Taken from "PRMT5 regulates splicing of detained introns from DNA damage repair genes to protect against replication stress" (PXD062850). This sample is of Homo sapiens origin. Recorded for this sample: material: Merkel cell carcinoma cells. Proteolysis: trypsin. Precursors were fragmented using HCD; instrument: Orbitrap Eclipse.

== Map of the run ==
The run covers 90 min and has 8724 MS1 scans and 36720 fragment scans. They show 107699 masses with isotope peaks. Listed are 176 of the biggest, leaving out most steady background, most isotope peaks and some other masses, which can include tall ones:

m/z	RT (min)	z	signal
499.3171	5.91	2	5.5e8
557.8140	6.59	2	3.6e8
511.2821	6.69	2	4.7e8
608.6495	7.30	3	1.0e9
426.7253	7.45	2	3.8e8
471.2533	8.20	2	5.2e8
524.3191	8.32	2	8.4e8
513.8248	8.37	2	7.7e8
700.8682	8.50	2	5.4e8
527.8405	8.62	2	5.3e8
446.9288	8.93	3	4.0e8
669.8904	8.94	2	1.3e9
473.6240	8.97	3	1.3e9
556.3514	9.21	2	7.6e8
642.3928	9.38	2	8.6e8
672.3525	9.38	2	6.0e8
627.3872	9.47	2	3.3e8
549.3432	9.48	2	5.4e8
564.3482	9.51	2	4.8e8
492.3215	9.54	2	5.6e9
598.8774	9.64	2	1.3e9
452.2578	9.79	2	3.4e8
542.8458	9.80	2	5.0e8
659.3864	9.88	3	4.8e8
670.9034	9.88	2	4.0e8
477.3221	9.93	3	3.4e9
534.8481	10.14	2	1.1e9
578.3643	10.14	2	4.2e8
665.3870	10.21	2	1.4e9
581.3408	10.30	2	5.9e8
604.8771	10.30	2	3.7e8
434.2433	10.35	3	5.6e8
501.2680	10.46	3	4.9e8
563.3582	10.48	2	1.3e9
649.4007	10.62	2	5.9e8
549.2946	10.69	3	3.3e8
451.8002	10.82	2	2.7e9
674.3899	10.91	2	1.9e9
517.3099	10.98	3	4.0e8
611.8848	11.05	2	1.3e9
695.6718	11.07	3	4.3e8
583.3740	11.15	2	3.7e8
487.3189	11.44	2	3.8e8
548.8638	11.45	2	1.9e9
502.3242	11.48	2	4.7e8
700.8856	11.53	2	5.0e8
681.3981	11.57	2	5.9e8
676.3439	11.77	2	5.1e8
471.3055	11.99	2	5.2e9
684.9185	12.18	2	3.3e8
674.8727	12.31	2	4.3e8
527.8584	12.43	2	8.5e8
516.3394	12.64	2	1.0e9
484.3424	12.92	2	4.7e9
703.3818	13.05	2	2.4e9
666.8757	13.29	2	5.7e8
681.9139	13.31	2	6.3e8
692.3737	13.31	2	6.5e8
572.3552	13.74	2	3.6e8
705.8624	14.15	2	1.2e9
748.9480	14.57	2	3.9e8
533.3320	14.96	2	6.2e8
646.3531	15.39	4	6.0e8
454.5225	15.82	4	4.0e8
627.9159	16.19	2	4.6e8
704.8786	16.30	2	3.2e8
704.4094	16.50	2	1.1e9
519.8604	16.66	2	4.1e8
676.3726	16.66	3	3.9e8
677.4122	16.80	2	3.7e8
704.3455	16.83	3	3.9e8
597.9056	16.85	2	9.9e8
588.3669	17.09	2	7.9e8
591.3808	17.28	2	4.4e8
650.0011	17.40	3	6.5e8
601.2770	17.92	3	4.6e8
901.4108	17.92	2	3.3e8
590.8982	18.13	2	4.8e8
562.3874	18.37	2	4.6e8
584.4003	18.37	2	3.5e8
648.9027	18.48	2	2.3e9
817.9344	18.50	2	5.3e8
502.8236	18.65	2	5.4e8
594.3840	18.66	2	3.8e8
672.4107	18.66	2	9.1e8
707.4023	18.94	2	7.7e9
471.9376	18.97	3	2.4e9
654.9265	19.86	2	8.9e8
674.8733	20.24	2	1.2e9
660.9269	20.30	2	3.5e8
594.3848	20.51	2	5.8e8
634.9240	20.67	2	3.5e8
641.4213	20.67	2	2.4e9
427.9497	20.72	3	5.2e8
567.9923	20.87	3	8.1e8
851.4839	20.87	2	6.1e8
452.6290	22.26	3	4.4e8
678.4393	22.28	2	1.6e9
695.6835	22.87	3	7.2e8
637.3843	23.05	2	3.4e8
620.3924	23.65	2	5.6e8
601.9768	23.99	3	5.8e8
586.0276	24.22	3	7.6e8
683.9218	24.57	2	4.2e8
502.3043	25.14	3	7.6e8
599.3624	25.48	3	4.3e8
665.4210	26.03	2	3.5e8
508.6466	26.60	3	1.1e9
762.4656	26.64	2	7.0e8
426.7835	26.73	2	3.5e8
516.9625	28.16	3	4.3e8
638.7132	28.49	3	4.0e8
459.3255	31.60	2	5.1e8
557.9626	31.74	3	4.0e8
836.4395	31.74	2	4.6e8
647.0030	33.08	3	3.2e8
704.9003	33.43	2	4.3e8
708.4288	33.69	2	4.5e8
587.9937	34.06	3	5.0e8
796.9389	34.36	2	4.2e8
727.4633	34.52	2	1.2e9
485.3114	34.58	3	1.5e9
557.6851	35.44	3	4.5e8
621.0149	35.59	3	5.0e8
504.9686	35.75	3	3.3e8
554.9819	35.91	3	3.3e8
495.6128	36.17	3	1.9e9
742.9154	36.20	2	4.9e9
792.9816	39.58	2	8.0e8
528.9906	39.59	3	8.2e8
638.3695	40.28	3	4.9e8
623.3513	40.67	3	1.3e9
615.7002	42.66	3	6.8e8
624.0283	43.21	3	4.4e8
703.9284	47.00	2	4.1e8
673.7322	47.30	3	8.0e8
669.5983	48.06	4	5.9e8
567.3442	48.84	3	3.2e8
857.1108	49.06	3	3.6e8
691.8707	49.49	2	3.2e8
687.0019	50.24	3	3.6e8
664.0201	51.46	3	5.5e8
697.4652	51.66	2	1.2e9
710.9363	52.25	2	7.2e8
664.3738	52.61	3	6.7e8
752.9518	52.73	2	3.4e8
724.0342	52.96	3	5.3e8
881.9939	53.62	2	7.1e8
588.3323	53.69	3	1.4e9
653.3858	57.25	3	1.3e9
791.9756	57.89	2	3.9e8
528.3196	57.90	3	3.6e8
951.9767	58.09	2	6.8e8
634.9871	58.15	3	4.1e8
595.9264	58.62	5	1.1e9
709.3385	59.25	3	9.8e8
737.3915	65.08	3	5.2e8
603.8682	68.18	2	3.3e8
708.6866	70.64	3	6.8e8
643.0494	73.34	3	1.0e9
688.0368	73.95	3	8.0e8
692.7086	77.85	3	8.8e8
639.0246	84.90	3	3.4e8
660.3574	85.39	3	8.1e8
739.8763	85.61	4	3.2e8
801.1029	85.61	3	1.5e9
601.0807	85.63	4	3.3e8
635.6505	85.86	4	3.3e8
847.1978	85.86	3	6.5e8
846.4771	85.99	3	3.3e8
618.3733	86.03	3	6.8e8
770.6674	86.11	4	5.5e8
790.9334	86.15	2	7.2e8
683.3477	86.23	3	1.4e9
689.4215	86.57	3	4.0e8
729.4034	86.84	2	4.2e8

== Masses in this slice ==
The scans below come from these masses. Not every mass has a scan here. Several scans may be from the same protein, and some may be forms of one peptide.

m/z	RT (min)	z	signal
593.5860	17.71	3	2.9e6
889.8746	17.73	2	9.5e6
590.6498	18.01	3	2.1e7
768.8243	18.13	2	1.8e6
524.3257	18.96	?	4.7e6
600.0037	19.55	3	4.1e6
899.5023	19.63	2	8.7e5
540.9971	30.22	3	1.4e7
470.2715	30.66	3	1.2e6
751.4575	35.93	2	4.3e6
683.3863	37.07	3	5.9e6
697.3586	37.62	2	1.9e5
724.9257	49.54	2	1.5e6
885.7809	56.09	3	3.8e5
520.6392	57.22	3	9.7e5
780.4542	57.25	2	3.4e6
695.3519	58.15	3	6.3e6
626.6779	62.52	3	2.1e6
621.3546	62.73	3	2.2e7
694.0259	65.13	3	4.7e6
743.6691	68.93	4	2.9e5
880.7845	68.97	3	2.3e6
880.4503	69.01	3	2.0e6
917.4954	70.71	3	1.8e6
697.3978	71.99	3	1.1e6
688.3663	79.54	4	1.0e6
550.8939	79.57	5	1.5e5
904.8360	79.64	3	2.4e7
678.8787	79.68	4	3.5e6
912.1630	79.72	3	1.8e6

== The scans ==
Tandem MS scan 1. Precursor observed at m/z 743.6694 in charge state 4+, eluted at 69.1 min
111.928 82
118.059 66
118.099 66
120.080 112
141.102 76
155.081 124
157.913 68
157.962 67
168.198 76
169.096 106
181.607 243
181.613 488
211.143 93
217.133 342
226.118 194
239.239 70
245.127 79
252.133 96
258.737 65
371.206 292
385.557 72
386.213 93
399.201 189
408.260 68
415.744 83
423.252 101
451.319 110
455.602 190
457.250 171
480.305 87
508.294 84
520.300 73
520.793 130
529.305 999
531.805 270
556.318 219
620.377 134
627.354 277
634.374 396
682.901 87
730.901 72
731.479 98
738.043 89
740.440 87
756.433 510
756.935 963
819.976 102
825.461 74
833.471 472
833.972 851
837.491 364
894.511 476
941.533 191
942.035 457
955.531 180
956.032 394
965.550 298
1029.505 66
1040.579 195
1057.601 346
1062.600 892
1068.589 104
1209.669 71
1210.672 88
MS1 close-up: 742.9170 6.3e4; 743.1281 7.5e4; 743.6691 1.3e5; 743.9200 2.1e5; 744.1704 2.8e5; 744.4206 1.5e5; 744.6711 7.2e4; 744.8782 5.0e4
Top hit: [+304.2071]-RRPEVDPLPFPGPFPAGPLAVAGGPR, probability 99%
What each peak is: 120.080 F immonium, 141.102 int(PA-CO), 155.081 int(PG), 169.096 int(PA), 211.143 int(PL), 217.133 int(PF-CO), 226.118 int(PAG), 245.127 int(PF), 252.133 int(PGP), 385.557 b7^3, 386.213 y4, 399.201 int(PFPG), 423.252 b8^3, 455.602 b9^3, 457.250 y5, 520.300 b6-H2O^2, 520.793 b6-NH3^2, 529.305 b6^2, 531.805 y12^2, 556.318 y6, 627.354 y7, 634.374 b8^2, 682.901 b9^2, 730.901 y16^2, 740.440 y8, 756.433 b10^2, 833.471 b12^2, 833.972 b12^2 M+1, 837.491 y9, 894.511 y10, 955.531 b14^2, 956.032 b14^2 M+1, 965.550 y11, 1040.579 b6-NH3, 1057.601 b6, 1062.600 y12, 1209.669 y13, 1210.672 y13 M+1

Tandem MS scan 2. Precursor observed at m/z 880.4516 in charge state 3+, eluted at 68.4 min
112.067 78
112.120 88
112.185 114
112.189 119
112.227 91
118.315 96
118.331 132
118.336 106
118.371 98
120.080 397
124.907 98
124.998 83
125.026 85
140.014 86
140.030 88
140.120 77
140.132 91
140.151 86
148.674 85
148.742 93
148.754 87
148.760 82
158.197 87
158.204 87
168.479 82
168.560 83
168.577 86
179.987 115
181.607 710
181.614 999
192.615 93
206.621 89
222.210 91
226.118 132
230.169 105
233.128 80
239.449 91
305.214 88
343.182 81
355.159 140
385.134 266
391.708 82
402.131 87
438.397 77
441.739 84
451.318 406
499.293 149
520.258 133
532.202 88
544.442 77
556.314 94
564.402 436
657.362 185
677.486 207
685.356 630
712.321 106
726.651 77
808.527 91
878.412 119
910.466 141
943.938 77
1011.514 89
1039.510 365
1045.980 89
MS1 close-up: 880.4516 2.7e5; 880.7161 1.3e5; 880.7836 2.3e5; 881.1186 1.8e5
Top hit: [+304.2071]-GHGEPQEPGDDFFNMLIK[+304.2071], probability 99%
What each peak is: 120.080 F immonium, 305.214 intact tag, 343.182 b4^2, 355.159 int(EPQ), 385.134 int(PGDD), 391.708 b5^2, 451.318 y1, 499.293 b2, 520.258 b7^2, 532.202 int(PGDDF), 556.314 b3, 564.402 y2, 657.362 y8-H2O^2, 677.486 y3, 685.356 b4, 712.321 b11^2, 808.527 y4, 910.466 b6, 1011.514 a7, 1039.510 b7

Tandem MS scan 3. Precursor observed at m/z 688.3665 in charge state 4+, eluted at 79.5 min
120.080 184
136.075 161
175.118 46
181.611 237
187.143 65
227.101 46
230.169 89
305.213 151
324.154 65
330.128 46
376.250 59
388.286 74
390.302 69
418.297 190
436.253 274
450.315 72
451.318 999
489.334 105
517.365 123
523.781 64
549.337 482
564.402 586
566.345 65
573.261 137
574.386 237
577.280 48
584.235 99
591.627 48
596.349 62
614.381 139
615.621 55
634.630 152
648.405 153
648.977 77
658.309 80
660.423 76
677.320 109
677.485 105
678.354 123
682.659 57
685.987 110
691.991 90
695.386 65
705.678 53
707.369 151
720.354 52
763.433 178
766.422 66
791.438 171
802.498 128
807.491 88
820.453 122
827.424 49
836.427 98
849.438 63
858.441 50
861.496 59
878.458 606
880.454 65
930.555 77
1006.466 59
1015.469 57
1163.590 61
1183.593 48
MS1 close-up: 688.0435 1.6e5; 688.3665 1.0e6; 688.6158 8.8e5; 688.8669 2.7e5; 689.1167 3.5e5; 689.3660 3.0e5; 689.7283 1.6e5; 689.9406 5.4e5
Top hit: [+304.2071]-MLVDDIGDVTITNDGATILK[+304.2071] with a potassium ion in place of a proton (+37.956 Da) (unlocalised), probability 90%
What each peak is: 305.213 intact tag, 330.128 int(VDD), 436.253 b1, 451.318 y1, 549.337 b2, 564.402 y2, 648.405 b3, 677.485 y3, 763.433 b4, 878.458 b5, 880.454 y14^2, 1163.590 b8

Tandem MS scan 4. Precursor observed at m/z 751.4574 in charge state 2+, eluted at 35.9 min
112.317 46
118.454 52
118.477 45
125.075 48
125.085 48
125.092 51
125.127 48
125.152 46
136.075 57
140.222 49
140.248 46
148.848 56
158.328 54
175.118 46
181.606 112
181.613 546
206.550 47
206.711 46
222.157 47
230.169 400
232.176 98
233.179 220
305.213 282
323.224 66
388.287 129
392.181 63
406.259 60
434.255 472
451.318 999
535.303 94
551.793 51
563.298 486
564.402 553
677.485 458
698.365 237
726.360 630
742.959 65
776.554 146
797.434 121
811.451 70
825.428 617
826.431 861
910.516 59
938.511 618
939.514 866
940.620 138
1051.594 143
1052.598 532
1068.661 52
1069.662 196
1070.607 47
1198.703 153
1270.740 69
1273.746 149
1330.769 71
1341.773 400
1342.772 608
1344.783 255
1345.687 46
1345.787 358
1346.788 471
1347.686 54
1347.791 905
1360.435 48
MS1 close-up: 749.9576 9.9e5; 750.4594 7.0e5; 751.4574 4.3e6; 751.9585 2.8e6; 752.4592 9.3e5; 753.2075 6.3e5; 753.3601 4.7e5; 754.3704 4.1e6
Top hit: [+304.2071]-EEYVLLK[+304.2071], probability 99%
What each peak is: 136.075 Y immonium, 305.213 intact tag, 392.181 int(EYV), 406.259 a1, 434.255 b1, 451.318 y1, 535.303 a2, 563.298 b2, 564.402 y2, 677.485 y3, 698.365 a3, 726.360 b3, 776.554 y4, 797.434 a4, 825.428 b4, 910.516 a5, 938.511 b5, 1051.594 b6, 1068.661 y6

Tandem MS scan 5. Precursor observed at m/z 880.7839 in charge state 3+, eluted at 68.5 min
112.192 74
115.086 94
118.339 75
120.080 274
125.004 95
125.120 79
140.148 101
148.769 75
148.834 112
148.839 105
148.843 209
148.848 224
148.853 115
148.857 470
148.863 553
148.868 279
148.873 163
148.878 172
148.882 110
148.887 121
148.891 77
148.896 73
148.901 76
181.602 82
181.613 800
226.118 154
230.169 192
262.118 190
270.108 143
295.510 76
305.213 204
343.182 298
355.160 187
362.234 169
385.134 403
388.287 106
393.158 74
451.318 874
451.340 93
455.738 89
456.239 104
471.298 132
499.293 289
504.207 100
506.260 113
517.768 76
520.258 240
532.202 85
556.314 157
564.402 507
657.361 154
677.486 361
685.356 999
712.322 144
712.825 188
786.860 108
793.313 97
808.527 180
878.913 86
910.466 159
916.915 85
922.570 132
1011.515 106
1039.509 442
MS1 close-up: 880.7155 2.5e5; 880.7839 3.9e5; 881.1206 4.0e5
Top hit: [+304.2071]-GHGEPQEPGDDFFNMLIK[+304.2071] with an M+1 precursor, probability 99%
What each peak is: 120.080 F immonium, 226.118 int(PQ), 262.118 int(FN), 270.108 int(PGD), 305.213 intact tag, 343.182 b4^2, 355.160 int(EPQ), 362.234 b1, 385.134 int(PGDD), 393.158 int(FNM), 451.318 y1, 455.738 b6^2, 456.239 b6^2 M+1, 471.298 a2, 499.293 b2, 520.258 b7^2, 532.202 int(PGDDF), 556.314 b3, 564.402 y2, 657.361 y8-H2O^2, 677.486 y3, 685.356 b4, 712.322 b11^2, 712.825 b11^2 M+1, 808.527 y4, 910.466 b6, 922.570 y5, 1011.515 a7, 1039.509 b7

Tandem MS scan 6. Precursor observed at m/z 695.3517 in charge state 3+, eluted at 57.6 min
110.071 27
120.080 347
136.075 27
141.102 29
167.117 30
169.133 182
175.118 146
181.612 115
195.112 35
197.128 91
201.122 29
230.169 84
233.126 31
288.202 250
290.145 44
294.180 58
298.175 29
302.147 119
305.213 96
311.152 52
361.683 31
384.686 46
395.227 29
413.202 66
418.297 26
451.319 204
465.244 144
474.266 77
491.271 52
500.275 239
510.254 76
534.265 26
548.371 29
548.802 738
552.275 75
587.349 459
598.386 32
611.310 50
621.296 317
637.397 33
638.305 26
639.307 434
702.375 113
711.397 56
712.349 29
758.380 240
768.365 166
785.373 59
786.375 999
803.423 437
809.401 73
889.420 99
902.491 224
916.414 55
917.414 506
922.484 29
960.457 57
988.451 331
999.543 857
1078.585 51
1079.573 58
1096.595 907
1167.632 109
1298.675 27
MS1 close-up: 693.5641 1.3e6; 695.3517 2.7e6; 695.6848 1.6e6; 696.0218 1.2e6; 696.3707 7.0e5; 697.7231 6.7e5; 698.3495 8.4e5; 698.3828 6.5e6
Top hit: [+304.2071]-C[+57.0215]SSFMAPPVTDLGELR, probability 99%
What each peak is: 120.080 F immonium, 167.117 int(PP-CO), 169.133 int(PV-CO), 175.118 y1, 195.112 int(PP), 197.128 int(PV), 201.122 int(VT), 288.202 y2, 294.180 y5^2, 298.175 int(PVT), 305.213 intact tag, 395.227 int(PPVT), 413.202 int(PVTD), 465.244 b1, 474.266 y4, 491.271 y9-H2O^2, 500.275 y9^2, 510.254 int(PPVTD), 534.265 b2-H2O, 548.802 y10^2, 552.275 b2, 587.349 y5, 611.310 a3, 621.296 b3-H2O, 639.307 b3, 702.375 y6, 758.380 y14-NH3^2, 768.365 b4-H2O, 786.375 b4, 803.423 y7, 889.420 a5, 902.491 y8, 917.414 b5, 960.457 a6, 988.451 b6, 999.543 y9, 1078.585 y10-H2O, 1079.573 y10-NH3, 1096.595 y10, 1167.632 y11, 1298.675 y12

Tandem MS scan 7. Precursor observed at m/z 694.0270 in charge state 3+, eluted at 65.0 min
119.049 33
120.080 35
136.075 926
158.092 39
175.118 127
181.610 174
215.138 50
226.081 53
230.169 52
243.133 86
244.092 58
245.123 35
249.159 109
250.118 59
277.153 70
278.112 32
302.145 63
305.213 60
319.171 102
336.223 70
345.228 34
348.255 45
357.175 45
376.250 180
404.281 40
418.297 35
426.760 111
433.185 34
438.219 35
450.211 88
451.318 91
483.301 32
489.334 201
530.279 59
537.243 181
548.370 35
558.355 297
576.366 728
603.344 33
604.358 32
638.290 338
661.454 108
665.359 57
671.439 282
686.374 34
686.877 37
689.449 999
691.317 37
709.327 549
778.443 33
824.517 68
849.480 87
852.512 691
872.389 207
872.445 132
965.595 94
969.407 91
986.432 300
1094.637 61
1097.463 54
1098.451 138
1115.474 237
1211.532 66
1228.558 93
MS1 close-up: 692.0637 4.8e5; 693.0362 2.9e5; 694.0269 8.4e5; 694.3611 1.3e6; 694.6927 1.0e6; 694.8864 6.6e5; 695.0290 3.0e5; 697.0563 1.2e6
Top hit: [+304.2071]-ALSIYLENYATSMGSR, probability 99%
What each peak is: 136.075 Y immonium, 158.092 y1-NH3, 175.118 y1, 215.138 int(LE-CO), 226.081 int(EN-H2O), 243.133 int(LE), 244.092 int(EN), 245.123 y2-NH3, 249.159 int(IY-CO), 250.118 int(NY-CO), 277.153 int(IY), 278.112 int(NY), 302.145 y3-NH3, 305.213 intact tag, 319.171 y3, 348.255 a1, 357.175 int(LEN), 376.250 b1, 433.185 y4-NH3, 450.211 y4, 489.334 b2, 537.243 y5, 548.370 a3, 558.355 b3-H2O, 576.366 b3, 638.290 y6, 661.454 a4, 671.439 b4-H2O, 689.449 b4, 691.317 y7-H2O, 709.327 y7, 824.517 a5, 852.512 b5, 872.389 y8, 965.595 b6, 969.407 y9-NH3, 986.432 y9, 1094.637 b7, 1097.463 y10-H2O, 1098.451 y10-NH3, 1115.474 y10, 1211.532 y11-NH3, 1228.558 y11

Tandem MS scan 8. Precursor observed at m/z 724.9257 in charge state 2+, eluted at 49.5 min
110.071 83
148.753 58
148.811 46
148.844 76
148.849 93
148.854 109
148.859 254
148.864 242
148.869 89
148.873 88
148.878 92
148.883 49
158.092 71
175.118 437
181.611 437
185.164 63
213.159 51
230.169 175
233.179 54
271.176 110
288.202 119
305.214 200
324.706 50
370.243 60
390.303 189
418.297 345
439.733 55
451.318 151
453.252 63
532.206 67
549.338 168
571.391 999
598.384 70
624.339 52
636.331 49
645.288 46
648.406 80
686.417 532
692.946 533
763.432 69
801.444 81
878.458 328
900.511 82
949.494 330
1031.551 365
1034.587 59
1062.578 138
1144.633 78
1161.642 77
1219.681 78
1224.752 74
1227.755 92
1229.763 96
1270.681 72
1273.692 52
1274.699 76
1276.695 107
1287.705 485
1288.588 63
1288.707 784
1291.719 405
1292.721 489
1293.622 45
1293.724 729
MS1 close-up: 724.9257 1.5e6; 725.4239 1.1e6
Top hit: [+304.2071]-IMVDDAIVIR, probability 99%
What each peak is: 158.092 y1-NH3, 175.118 y1, 271.176 y2-NH3, 288.202 y2, 305.214 intact tag, 370.243 y3-NH3, 390.303 a1, 418.297 b1, 549.338 b2, 571.391 y5, 648.406 b3, 686.417 y6, 763.432 b4, 801.444 y7, 878.458 b5, 900.511 y8, 949.494 b6, 1031.551 y9, 1034.587 a7, 1062.578 b7, 1161.642 b8

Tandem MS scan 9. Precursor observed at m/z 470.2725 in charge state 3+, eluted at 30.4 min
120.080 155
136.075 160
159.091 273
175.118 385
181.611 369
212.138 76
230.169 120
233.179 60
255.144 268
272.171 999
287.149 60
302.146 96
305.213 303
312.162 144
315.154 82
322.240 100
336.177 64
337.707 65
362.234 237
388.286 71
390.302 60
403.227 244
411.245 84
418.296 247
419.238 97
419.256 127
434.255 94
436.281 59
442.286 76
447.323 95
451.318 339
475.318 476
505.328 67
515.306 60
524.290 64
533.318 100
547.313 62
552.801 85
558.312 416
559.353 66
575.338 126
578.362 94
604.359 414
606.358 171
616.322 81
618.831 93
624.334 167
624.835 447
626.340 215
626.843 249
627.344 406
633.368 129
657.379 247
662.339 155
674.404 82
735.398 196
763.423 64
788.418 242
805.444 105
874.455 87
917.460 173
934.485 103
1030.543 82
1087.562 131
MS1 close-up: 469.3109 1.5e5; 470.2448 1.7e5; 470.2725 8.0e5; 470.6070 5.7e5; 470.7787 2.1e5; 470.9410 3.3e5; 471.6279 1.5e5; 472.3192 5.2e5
Top hit: [+304.2071]-GLEMVFRPR, probability 99%
What each peak is: 120.080 F immonium, 175.118 y1, 255.144 y2-NH3, 272.171 y2, 305.213 intact tag, 337.707 y5^2, 362.234 b1, 403.227 y6^2, 411.245 y3-NH3, 447.323 a2, 475.318 b2, 524.290 y8^2, 558.312 y4-NH3, 575.338 y4, 604.359 b3, 657.379 y5-NH3, 674.404 y5, 735.398 b4, 788.418 y6-NH3, 805.444 y6, 917.460 y7-NH3, 934.485 y7, 1030.543 y8-NH3

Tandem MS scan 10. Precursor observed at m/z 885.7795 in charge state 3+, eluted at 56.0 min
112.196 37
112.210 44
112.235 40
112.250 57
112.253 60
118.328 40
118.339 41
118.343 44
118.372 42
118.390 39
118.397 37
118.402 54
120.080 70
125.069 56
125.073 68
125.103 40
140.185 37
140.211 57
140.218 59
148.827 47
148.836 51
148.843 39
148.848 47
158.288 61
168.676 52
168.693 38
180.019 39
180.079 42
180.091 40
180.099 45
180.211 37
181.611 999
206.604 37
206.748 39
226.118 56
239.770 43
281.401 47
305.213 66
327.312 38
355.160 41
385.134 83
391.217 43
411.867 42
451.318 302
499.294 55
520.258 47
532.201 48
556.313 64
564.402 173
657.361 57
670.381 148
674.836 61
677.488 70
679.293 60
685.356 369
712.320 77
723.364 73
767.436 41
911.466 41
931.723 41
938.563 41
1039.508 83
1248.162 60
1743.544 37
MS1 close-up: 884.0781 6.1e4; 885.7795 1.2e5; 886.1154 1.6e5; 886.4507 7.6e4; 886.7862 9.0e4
Against scan 2, this peptide measures about 15.98 Da heavier. Recurring here: that scan's b3, b4, b7, b7^2, b11^2, y1, y2 and y3.
Top hit: [+304.2071]-GHGEPQEPGDDFFNM[+15.9949]LIK[+304.2071], probability 99%
What each peak is: 120.080 F immonium, 305.213 intact tag, 355.160 int(EPQ), 385.134 int(PGDD), 451.318 y1, 499.294 b2, 520.258 b7^2, 532.201 int(PGDDF), 556.313 b3, 564.402 y2, 657.361 a4, 677.488 y3, 685.356 b4, 712.320 b11^2, 723.364 y9-NH3^2, 938.563 y5, 1039.508 b7

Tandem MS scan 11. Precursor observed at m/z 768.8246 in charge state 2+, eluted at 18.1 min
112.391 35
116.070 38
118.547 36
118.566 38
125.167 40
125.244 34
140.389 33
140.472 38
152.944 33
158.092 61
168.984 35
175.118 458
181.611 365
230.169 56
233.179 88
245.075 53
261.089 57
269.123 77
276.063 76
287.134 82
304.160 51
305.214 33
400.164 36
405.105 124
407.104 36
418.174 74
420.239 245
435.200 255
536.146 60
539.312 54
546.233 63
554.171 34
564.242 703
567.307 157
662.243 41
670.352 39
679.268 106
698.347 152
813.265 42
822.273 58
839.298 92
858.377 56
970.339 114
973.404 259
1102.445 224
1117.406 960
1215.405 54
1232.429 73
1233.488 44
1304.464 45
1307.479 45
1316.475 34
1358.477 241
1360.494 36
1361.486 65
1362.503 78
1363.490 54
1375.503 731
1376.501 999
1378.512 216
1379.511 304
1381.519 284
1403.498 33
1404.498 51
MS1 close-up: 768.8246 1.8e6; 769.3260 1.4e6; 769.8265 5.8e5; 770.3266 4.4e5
Top hit: [+304.2071]-DFMC[+57.0215]DEMER, probability 99%
What each peak is: 158.092 y1-NH3, 175.118 y1, 245.075 int(DE), 261.089 int(EM), 276.063 int(C[+57.0215]D), 287.134 y2-NH3, 304.160 y2, 305.214 intact tag, 405.105 int(C[+57.0215]DE), 407.104 int(MC[+57.0215]D), 418.174 y3-NH3, 420.239 b1, 435.200 y3, 536.146 int(MC[+57.0215]DE), 539.312 a2, 546.233 y4-H2O, 554.171 int(FMC[+57.0215]D), 564.242 y4, 567.307 b2, 662.243 y5-NH3, 670.352 a3, 679.268 y5, 698.347 b3, 822.273 y6-NH3, 839.298 y6, 858.377 b4, 970.339 y7, 973.404 b5, 1102.445 b6, 1117.406 y8, 1233.488 b7

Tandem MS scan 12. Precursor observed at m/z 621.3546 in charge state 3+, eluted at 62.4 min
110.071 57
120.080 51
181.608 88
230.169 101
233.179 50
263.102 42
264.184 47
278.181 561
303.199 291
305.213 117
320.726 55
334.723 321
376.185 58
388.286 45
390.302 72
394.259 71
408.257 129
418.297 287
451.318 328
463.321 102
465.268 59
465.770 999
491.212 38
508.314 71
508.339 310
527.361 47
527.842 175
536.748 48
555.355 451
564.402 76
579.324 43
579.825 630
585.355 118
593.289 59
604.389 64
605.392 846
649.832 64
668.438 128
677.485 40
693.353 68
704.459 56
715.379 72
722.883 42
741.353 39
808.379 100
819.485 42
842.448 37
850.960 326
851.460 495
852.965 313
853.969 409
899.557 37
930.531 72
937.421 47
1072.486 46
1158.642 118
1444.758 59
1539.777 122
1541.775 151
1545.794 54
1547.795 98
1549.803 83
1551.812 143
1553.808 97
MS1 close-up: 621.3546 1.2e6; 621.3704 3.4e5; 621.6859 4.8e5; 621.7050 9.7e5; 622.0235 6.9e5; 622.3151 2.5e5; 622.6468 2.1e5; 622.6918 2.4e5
Top hit: unassigned

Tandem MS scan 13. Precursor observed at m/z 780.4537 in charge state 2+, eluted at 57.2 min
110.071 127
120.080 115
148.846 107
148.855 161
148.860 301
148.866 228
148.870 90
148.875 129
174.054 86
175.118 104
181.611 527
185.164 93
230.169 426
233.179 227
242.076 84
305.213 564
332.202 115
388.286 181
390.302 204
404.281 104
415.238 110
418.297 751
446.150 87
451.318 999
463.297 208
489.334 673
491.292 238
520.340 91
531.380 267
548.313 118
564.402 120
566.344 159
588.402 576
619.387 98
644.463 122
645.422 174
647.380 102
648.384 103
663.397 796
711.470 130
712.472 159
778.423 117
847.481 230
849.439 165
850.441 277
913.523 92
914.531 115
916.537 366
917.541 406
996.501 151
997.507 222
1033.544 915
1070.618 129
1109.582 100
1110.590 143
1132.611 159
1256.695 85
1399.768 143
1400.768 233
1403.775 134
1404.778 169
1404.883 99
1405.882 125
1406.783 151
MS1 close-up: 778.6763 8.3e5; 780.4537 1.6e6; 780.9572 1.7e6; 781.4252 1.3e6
Top hit: [+304.2071]-WGVSDFIK[+304.2071], probability 99%
What each peak is: 120.080 F immonium, 305.213 intact tag, 451.318 y1, 463.297 a1, 491.292 b1, 548.313 b2, 564.402 y2, 619.387 a3, 647.380 b3, 711.470 y3, 849.439 b5, 913.523 y5, 996.501 b6, 1109.582 b7

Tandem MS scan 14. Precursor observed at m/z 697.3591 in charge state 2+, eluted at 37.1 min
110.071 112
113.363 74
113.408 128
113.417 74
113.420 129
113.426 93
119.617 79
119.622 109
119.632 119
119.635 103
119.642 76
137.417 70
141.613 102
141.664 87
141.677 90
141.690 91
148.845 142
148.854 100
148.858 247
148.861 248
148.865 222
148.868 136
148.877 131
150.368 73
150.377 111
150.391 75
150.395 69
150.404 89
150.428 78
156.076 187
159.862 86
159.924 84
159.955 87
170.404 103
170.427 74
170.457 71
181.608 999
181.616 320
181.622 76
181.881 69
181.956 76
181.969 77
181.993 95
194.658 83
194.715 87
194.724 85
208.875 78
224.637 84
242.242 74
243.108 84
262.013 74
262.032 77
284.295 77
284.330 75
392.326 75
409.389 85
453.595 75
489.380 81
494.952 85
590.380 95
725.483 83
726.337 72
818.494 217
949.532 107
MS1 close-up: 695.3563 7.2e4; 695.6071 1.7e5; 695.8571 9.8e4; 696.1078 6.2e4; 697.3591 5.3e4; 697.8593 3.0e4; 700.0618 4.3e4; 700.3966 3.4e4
Top hit: [+304.2071]-LATVEMMASH, probability 75%
What each peak is: 110.071 H immonium, 156.076 y1, 243.108 y2, 590.380 b3, 818.494 b5, 949.532 b6

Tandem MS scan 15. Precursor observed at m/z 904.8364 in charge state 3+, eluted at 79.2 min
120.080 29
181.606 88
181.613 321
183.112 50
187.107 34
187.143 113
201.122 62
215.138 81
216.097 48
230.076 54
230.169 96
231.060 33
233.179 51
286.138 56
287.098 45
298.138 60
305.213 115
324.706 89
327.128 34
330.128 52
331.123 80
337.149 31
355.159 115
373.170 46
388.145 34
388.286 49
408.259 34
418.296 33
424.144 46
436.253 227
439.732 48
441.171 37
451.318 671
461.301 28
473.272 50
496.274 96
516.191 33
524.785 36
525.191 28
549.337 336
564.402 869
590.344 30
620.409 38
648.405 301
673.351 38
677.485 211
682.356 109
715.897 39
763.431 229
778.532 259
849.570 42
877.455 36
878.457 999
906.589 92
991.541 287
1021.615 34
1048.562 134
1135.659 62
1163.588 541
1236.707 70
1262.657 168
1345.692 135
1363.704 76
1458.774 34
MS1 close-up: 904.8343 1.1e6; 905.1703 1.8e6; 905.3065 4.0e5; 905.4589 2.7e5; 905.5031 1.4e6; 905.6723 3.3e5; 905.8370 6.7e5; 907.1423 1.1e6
Relative to scan 3, this peptide measures about 37.95 Da lighter. Recurring here: that scan's b2, b3, b4, b5, b8, y1, y2 and y3.
Top hit: [+304.2071]-MLVDDIGDVTITNDGATILK[+304.2071], probability 99%
What each peak is: 183.112 int(VT-H2O), 187.143 int(TI-CO), 201.122 int(VT), 215.138 int(TI), 216.097 int(TN), 230.076 int(ND), 231.060 int(DD), 286.138 int(DIG), 287.098 int(NDG), 305.213 intact tag, 330.128 int(VDD), 331.123 int(TND), 373.170 int(GDVT), 388.145 int(TNDG), 408.259 a1, 436.253 b1, 451.318 y1, 549.337 b2, 564.402 y2, 620.409 a3, 648.405 b3, 677.485 y3, 763.431 b4, 778.532 y4, 849.570 y5, 878.457 b5, 906.589 y6, 991.541 b6, 1021.615 y7, 1048.562 b7, 1135.659 y8, 1163.588 b8, 1236.707 y9, 1262.657 b9, 1345.692 b10-H2O, 1363.704 b10, 1458.774 b11-H2O

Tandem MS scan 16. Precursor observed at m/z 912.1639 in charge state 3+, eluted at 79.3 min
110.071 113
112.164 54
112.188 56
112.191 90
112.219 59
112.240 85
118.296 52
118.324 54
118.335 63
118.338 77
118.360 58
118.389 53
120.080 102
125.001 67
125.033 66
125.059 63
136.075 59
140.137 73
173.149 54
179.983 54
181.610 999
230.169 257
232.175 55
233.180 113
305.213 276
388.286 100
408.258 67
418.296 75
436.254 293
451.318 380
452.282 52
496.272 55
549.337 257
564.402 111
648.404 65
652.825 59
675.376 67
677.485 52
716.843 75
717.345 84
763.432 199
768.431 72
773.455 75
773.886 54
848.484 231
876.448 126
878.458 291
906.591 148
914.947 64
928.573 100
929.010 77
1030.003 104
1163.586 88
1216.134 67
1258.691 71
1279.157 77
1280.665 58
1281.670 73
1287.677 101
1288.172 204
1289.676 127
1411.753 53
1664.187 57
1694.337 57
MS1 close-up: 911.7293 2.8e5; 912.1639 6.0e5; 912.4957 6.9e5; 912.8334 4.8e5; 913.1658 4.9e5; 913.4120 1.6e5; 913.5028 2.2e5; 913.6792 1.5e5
Against scan 15, this peptide measures about 21.98 Da heavier. Recurring here: that scan's b3, b4, b5, b8, y1, y2, y3 and y6. Moved by the same mass: that scan's y9 to 1258.691.
Top hit: [+304.2071]-MLVDDIGDVTITNDGATILK[+304.2071] plus a sodium ion in place of a proton (+21.982 Da), site not determined, probability 90%
What each peak is: 305.213 intact tag, 408.258 a1, 436.254 b1, 451.318 y1, 549.337 b2, 564.402 y2, 648.404 b3, 677.485 y3, 763.432 b4, 878.458 b5, 906.591 y6, 929.010 y15^2, 1163.586 b8, 1258.691 y9

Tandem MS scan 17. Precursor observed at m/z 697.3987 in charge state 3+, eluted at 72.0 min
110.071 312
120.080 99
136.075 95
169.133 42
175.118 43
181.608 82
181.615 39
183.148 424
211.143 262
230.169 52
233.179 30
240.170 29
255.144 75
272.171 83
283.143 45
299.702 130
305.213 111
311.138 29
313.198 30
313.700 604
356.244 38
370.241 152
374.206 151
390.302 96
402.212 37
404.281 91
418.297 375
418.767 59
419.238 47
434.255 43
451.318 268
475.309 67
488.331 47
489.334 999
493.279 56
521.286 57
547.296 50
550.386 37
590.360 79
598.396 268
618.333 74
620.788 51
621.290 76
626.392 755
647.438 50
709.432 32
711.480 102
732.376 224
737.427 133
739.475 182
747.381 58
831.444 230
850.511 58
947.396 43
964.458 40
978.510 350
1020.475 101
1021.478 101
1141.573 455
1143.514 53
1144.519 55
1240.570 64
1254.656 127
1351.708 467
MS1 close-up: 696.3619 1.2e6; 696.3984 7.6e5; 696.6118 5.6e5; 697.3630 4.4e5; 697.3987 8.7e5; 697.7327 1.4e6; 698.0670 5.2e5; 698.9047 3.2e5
Top hit: [+304.2071]-IAHIPLYFVNAQFPR, probability 99%
What each peak is: 110.071 H immonium, 120.080 F immonium, 136.075 Y immonium, 175.118 y1, 183.148 int(IP-CO), 211.143 int(IP), 255.144 y2-NH3, 272.171 y2, 283.143 int(YF-CO), 305.213 intact tag, 311.138 int(YF), 313.700 b3^2, 370.241 b4^2, 374.206 int(PLY), 390.302 a1, 402.212 y3-NH3, 418.297 b1, 418.767 b5^2, 419.238 y3, 475.309 b6^2, 489.334 b2, 547.296 y4, 598.396 a3, 618.333 y5, 626.392 b3, 711.480 a4, 732.376 y6, 739.475 b4, 831.444 y7, 978.510 y8, 1141.573 y9, 1254.656 y10, 1351.708 y11

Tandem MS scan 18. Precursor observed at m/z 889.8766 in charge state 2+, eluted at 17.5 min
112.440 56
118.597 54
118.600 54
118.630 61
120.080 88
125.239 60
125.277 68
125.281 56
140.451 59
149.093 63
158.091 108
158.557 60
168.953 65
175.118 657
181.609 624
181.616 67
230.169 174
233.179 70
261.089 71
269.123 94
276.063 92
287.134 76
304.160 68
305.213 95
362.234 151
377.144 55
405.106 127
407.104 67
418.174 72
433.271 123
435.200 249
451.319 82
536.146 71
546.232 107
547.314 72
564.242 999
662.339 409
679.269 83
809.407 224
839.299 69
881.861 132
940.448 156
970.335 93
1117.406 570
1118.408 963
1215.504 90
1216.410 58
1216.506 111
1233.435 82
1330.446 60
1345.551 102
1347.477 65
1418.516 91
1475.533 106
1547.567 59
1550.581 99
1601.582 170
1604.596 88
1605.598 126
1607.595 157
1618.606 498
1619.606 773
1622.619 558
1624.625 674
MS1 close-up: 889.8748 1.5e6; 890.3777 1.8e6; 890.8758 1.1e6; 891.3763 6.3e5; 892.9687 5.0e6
Against scan 11, this peptide measures about 242.10 Da heavier. Recurring here: scan 11's y1, y2, y3, y4, y5, y6, y7 and y8. Moved by the same mass: scan 11's b1 to 662.339 (b4 here), b2 to 809.407 (b5 here), b3 to 940.448 (b6 here), b5 to 1215.504 (b8 here).
Top hit: [+304.2071]-GANDFMC[+57.0215]DEMER, probability 99%
What each peak is: 120.080 F immonium, 158.091 y1-NH3, 175.118 y1, 287.134 y2-NH3, 304.160 y2, 305.213 intact tag, 362.234 b1, 377.144 int(NDF), 405.106 int(C[+57.0215]DE), 407.104 int(MC[+57.0215]D), 418.174 y3-NH3, 433.271 b2, 435.200 y3, 536.146 int(MC[+57.0215]DE), 546.232 y4-H2O, 547.314 b3, 564.242 y4, 662.339 b4, 679.269 y5, 809.407 b5, 839.299 y6, 940.448 b6, 970.335 y7, 1117.406 y8, 1215.504 b8, 1216.506 b8 M+1

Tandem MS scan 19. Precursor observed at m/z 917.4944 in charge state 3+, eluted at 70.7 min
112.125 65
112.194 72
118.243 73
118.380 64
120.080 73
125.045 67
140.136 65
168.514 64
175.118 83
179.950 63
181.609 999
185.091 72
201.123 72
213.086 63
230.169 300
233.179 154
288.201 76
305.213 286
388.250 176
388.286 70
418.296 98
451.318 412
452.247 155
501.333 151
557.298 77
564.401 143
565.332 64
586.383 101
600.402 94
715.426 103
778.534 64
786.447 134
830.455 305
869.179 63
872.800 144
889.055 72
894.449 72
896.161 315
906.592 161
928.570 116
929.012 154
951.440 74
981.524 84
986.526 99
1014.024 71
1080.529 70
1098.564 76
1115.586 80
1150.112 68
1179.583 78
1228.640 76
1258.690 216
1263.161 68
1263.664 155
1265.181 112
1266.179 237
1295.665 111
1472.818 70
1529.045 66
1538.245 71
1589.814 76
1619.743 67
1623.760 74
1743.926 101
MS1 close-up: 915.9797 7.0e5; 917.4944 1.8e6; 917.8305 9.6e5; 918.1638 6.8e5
Against scan 16, the neutral mass is about 15.99 Da heavier. The peaks in common include scan 16's y1, y2, y6, y9 and y15^2. Shifted by that mass: scan 16's b1 to 452.247, b2 to 565.332, b5 to 894.449, b8 to 1179.583.
Top hit: [+304.2071]-M[+15.9949]LVDDIGDVTITNDGATILK[+304.2071] plus a sodium ion in place of a proton (+21.982 Da), site not determined, probability 90%
What each peak is: 305.213 intact tag, 451.318 y1, 452.247 b1, 501.333 b2-CH4SO, 564.401 y2, 565.332 b2, 600.402 b3-CH4SO, 715.426 b4-CH4SO, 778.534 y4, 786.447 y12^2, 830.455 b5-CH4SO, 894.449 b5, 896.161 precursor-CH4SO^3, 906.592 y6, 929.012 y15^2, 986.526 y16^2, 1115.586 b8-CH4SO, 1150.112 y19^2, 1179.583 b8, 1258.690 y9, 1472.818 y11, 1743.926 y14

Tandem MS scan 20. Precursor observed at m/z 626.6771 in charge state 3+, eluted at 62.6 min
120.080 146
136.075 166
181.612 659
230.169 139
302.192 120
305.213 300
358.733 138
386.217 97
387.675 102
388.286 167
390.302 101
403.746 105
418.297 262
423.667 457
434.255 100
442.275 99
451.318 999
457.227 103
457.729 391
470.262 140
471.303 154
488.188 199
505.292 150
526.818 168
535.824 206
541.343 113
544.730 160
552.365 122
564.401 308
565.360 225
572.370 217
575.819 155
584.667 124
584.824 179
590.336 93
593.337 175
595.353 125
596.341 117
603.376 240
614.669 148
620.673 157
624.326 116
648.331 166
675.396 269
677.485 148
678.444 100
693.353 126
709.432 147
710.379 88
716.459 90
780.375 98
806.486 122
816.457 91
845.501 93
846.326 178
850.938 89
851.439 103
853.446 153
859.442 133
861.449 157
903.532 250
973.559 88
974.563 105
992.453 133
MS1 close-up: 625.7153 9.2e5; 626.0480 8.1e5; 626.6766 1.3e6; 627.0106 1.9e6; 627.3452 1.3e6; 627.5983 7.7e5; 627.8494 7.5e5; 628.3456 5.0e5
Top hit: [+304.2071]-IC[+57.0215]DDELILIK[+304.2071] with a calcium ion in place of two protons (+37.947 Da) (unlocalised), probability 90%
What each peak is: 305.213 intact tag, 390.302 a1, 418.297 b1, 451.318 y1, 564.401 y2, 584.824 y7-NH3^2, 593.337 y7^2, 620.673 precursor-H2O^3, 677.485 y3, 693.353 b3, 846.326 b4

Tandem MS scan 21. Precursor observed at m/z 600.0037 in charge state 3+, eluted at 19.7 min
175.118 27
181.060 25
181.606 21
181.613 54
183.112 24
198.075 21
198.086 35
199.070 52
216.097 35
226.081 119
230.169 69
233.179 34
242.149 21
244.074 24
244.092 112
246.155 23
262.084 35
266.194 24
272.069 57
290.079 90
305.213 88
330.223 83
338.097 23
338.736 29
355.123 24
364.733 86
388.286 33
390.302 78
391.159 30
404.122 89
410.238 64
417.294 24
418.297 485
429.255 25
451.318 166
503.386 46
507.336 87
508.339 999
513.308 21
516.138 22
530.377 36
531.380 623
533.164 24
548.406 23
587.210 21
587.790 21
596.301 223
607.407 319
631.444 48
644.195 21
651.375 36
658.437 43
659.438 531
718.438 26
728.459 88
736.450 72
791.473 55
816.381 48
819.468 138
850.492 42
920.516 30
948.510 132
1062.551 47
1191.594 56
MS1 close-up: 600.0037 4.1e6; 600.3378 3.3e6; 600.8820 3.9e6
Top hit: [+304.2071]-LIQC[+57.0215]ENEVGK[+304.2071], probability 99%
What each peak is: 216.097 int(EN-CO), 226.081 int(EN-H2O), 242.149 int(IQ), 244.092 int(EN), 262.084 int(C[+57.0215]E-CO), 272.069 int(C[+57.0215]E-H2O), 290.079 int(C[+57.0215]E), 305.213 intact tag, 390.302 a1, 404.122 int(C[+57.0215]EN), 418.297 b1, 451.318 y1, 503.386 a2, 508.339 y2, 531.380 b2, 533.164 int(C[+57.0215]ENE), 607.407 y3, 631.444 a3, 659.438 b3, 718.438 y4-H2O, 736.450 y4, 791.473 a4, 819.468 b4, 850.492 y5, 920.516 a5, 948.510 b5, 1062.551 b6, 1191.594 b7

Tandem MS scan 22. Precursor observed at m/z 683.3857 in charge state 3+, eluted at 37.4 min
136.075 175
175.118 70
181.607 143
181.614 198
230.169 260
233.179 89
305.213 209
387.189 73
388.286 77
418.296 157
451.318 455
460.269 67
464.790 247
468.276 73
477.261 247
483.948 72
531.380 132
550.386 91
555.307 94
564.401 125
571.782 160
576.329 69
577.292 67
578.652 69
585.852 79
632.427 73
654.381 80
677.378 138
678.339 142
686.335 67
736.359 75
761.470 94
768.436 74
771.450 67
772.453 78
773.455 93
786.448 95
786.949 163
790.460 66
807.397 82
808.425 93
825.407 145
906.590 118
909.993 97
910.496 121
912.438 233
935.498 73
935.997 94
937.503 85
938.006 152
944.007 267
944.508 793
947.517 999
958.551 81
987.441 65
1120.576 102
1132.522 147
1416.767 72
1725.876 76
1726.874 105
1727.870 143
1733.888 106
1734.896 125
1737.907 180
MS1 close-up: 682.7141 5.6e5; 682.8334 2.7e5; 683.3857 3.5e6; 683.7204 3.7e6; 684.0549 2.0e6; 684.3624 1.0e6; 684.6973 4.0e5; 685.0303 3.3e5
Top hit: [+304.2071]-GDVTITNDGATILK[+304.2071], carrying a sodium ion in place of a proton (+21.982 Da) at an undetermined site, probability 40%
What each peak is: 305.213 intact tag, 451.318 y1, 477.261 b2, 564.401 y2, 576.329 b3, 677.378 b4, 772.453 b5-H2O, 786.448 y12^2, 786.949 y12^2 M+1, 790.460 b5, 906.590 y6

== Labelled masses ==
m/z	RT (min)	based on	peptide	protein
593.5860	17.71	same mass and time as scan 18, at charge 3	[+304.2071]-GANDFMC[+57.0215]DEMER	TCP1
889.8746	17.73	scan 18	[+304.2071]-GANDFMC[+57.0215]DEMER	TCP1
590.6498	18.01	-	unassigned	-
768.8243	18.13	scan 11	[+304.2071]-DFMC[+57.0215]DEMER	TCP1
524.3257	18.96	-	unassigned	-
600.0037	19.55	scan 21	[+304.2071]-LIQC[+57.0215]ENEVGK[+304.2071]	SMG7
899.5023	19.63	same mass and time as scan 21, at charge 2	[+304.2071]-LIQC[+57.0215]ENEVGK[+304.2071]	SMG7
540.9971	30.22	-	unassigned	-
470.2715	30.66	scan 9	[+304.2071]-GLEMVFRPR	ATG2B
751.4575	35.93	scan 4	[+304.2071]-EEYVLLK[+304.2071]	ESRRA
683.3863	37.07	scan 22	[+304.2071]-GDVTITNDGATILK[+304.2071] plus a sodium ion in place of a proton (+21.982 Da), site not determined (only a guess)	TCP1 (or a close relative), if the peptide is right
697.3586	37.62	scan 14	[+304.2071]-LATVEMMASH (uncertain)	ATG2B, if the peptide is right
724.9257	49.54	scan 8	[+304.2071]-IMVDDAIVIR	ATG2B
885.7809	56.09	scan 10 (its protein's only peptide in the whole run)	[+304.2071]-GHGEPQEPGDDFFNM[+15.9949]LIK[+304.2071]	GPSM1 (rests on one peptide)
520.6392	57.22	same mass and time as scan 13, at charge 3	[+304.2071]-WGVSDFIK[+304.2071]	SMG7
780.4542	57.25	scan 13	[+304.2071]-WGVSDFIK[+304.2071]	SMG7
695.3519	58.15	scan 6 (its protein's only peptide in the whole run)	[+304.2071]-C[+57.0215]SSFMAPPVTDLGELR	CPOX (rests on one peptide)
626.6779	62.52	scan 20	[+304.2071]-IC[+57.0215]DDELILIK[+304.2071] + a calcium ion in place of two protons (+37.947 Da) (site open)	TCP1
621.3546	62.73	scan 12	unassigned	-
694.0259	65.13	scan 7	[+304.2071]-ALSIYLENYATSMGSR	TCP1
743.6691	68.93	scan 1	[+304.2071]-RRPEVDPLPFPGPFPAGPLAVAGGPR	ESRRA
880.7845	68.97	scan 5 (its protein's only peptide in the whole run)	[+304.2071]-GHGEPQEPGDDFFNMLIK[+304.2071] with an M+1 precursor	GPSM1 (rests on one peptide)
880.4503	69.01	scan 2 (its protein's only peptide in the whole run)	[+304.2071]-GHGEPQEPGDDFFNMLIK[+304.2071]	GPSM1 (rests on one peptide)
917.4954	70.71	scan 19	[+304.2071]-M[+15.9949]LVDDIGDVTITNDGATILK[+304.2071] and a sodium ion in place of a proton (+21.982 Da), position not fixed by the fragments	TCP1
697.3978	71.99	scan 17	[+304.2071]-IAHIPLYFVNAQFPR	AAAS
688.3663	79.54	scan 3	[+304.2071]-MLVDDIGDVTITNDGATILK[+304.2071] and a potassium ion in place of a proton (+37.956 Da), position not fixed by the fragments	TCP1
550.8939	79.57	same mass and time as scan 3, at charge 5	[+304.2071]-MLVDDIGDVTITNDGATILK[+304.2071] with a potassium ion in place of a proton (+37.956 Da) (unlocalised)	TCP1
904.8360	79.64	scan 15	[+304.2071]-MLVDDIGDVTITNDGATILK[+304.2071]	TCP1
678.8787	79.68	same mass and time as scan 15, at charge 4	[+304.2071]-MLVDDIGDVTITNDGATILK[+304.2071]	TCP1
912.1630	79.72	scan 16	[+304.2071]-MLVDDIGDVTITNDGATILK[+304.2071] plus a sodium ion in place of a proton (+21.982 Da), site not determined	TCP1

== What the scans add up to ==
- Scans 1 and 4: 2 peptides of Steroid hormone receptor ERR1 (ESRRA, P11474). These scans cover residues 163-188 and 324-330 of its 423 residues.
- Scans 3, 7, 11, 15, 16, 18, 19 and 20: 5 peptides of T-complex protein 1 subunit alpha (TCP1, P17987). These scans cover residues 44-63, 356-365, 379-390 and 418-433 of its 556 residues. Scan 22 may belong here too.
- Scans 8 and 9: 2 peptides of Autophagy-related protein 2 homolog B (ATG2B, Q96BY7). These scans cover residues 97-105 and 1512-1521 of its 2078 residues. Scan 14 may belong here too.
- Scans 13 and 21: 2 peptides of Nonsense-mediated mRNA decay factor SMG7 (SMG7, Q92540). These scans cover residues 244-251 and 473-482 of its 1137 residues.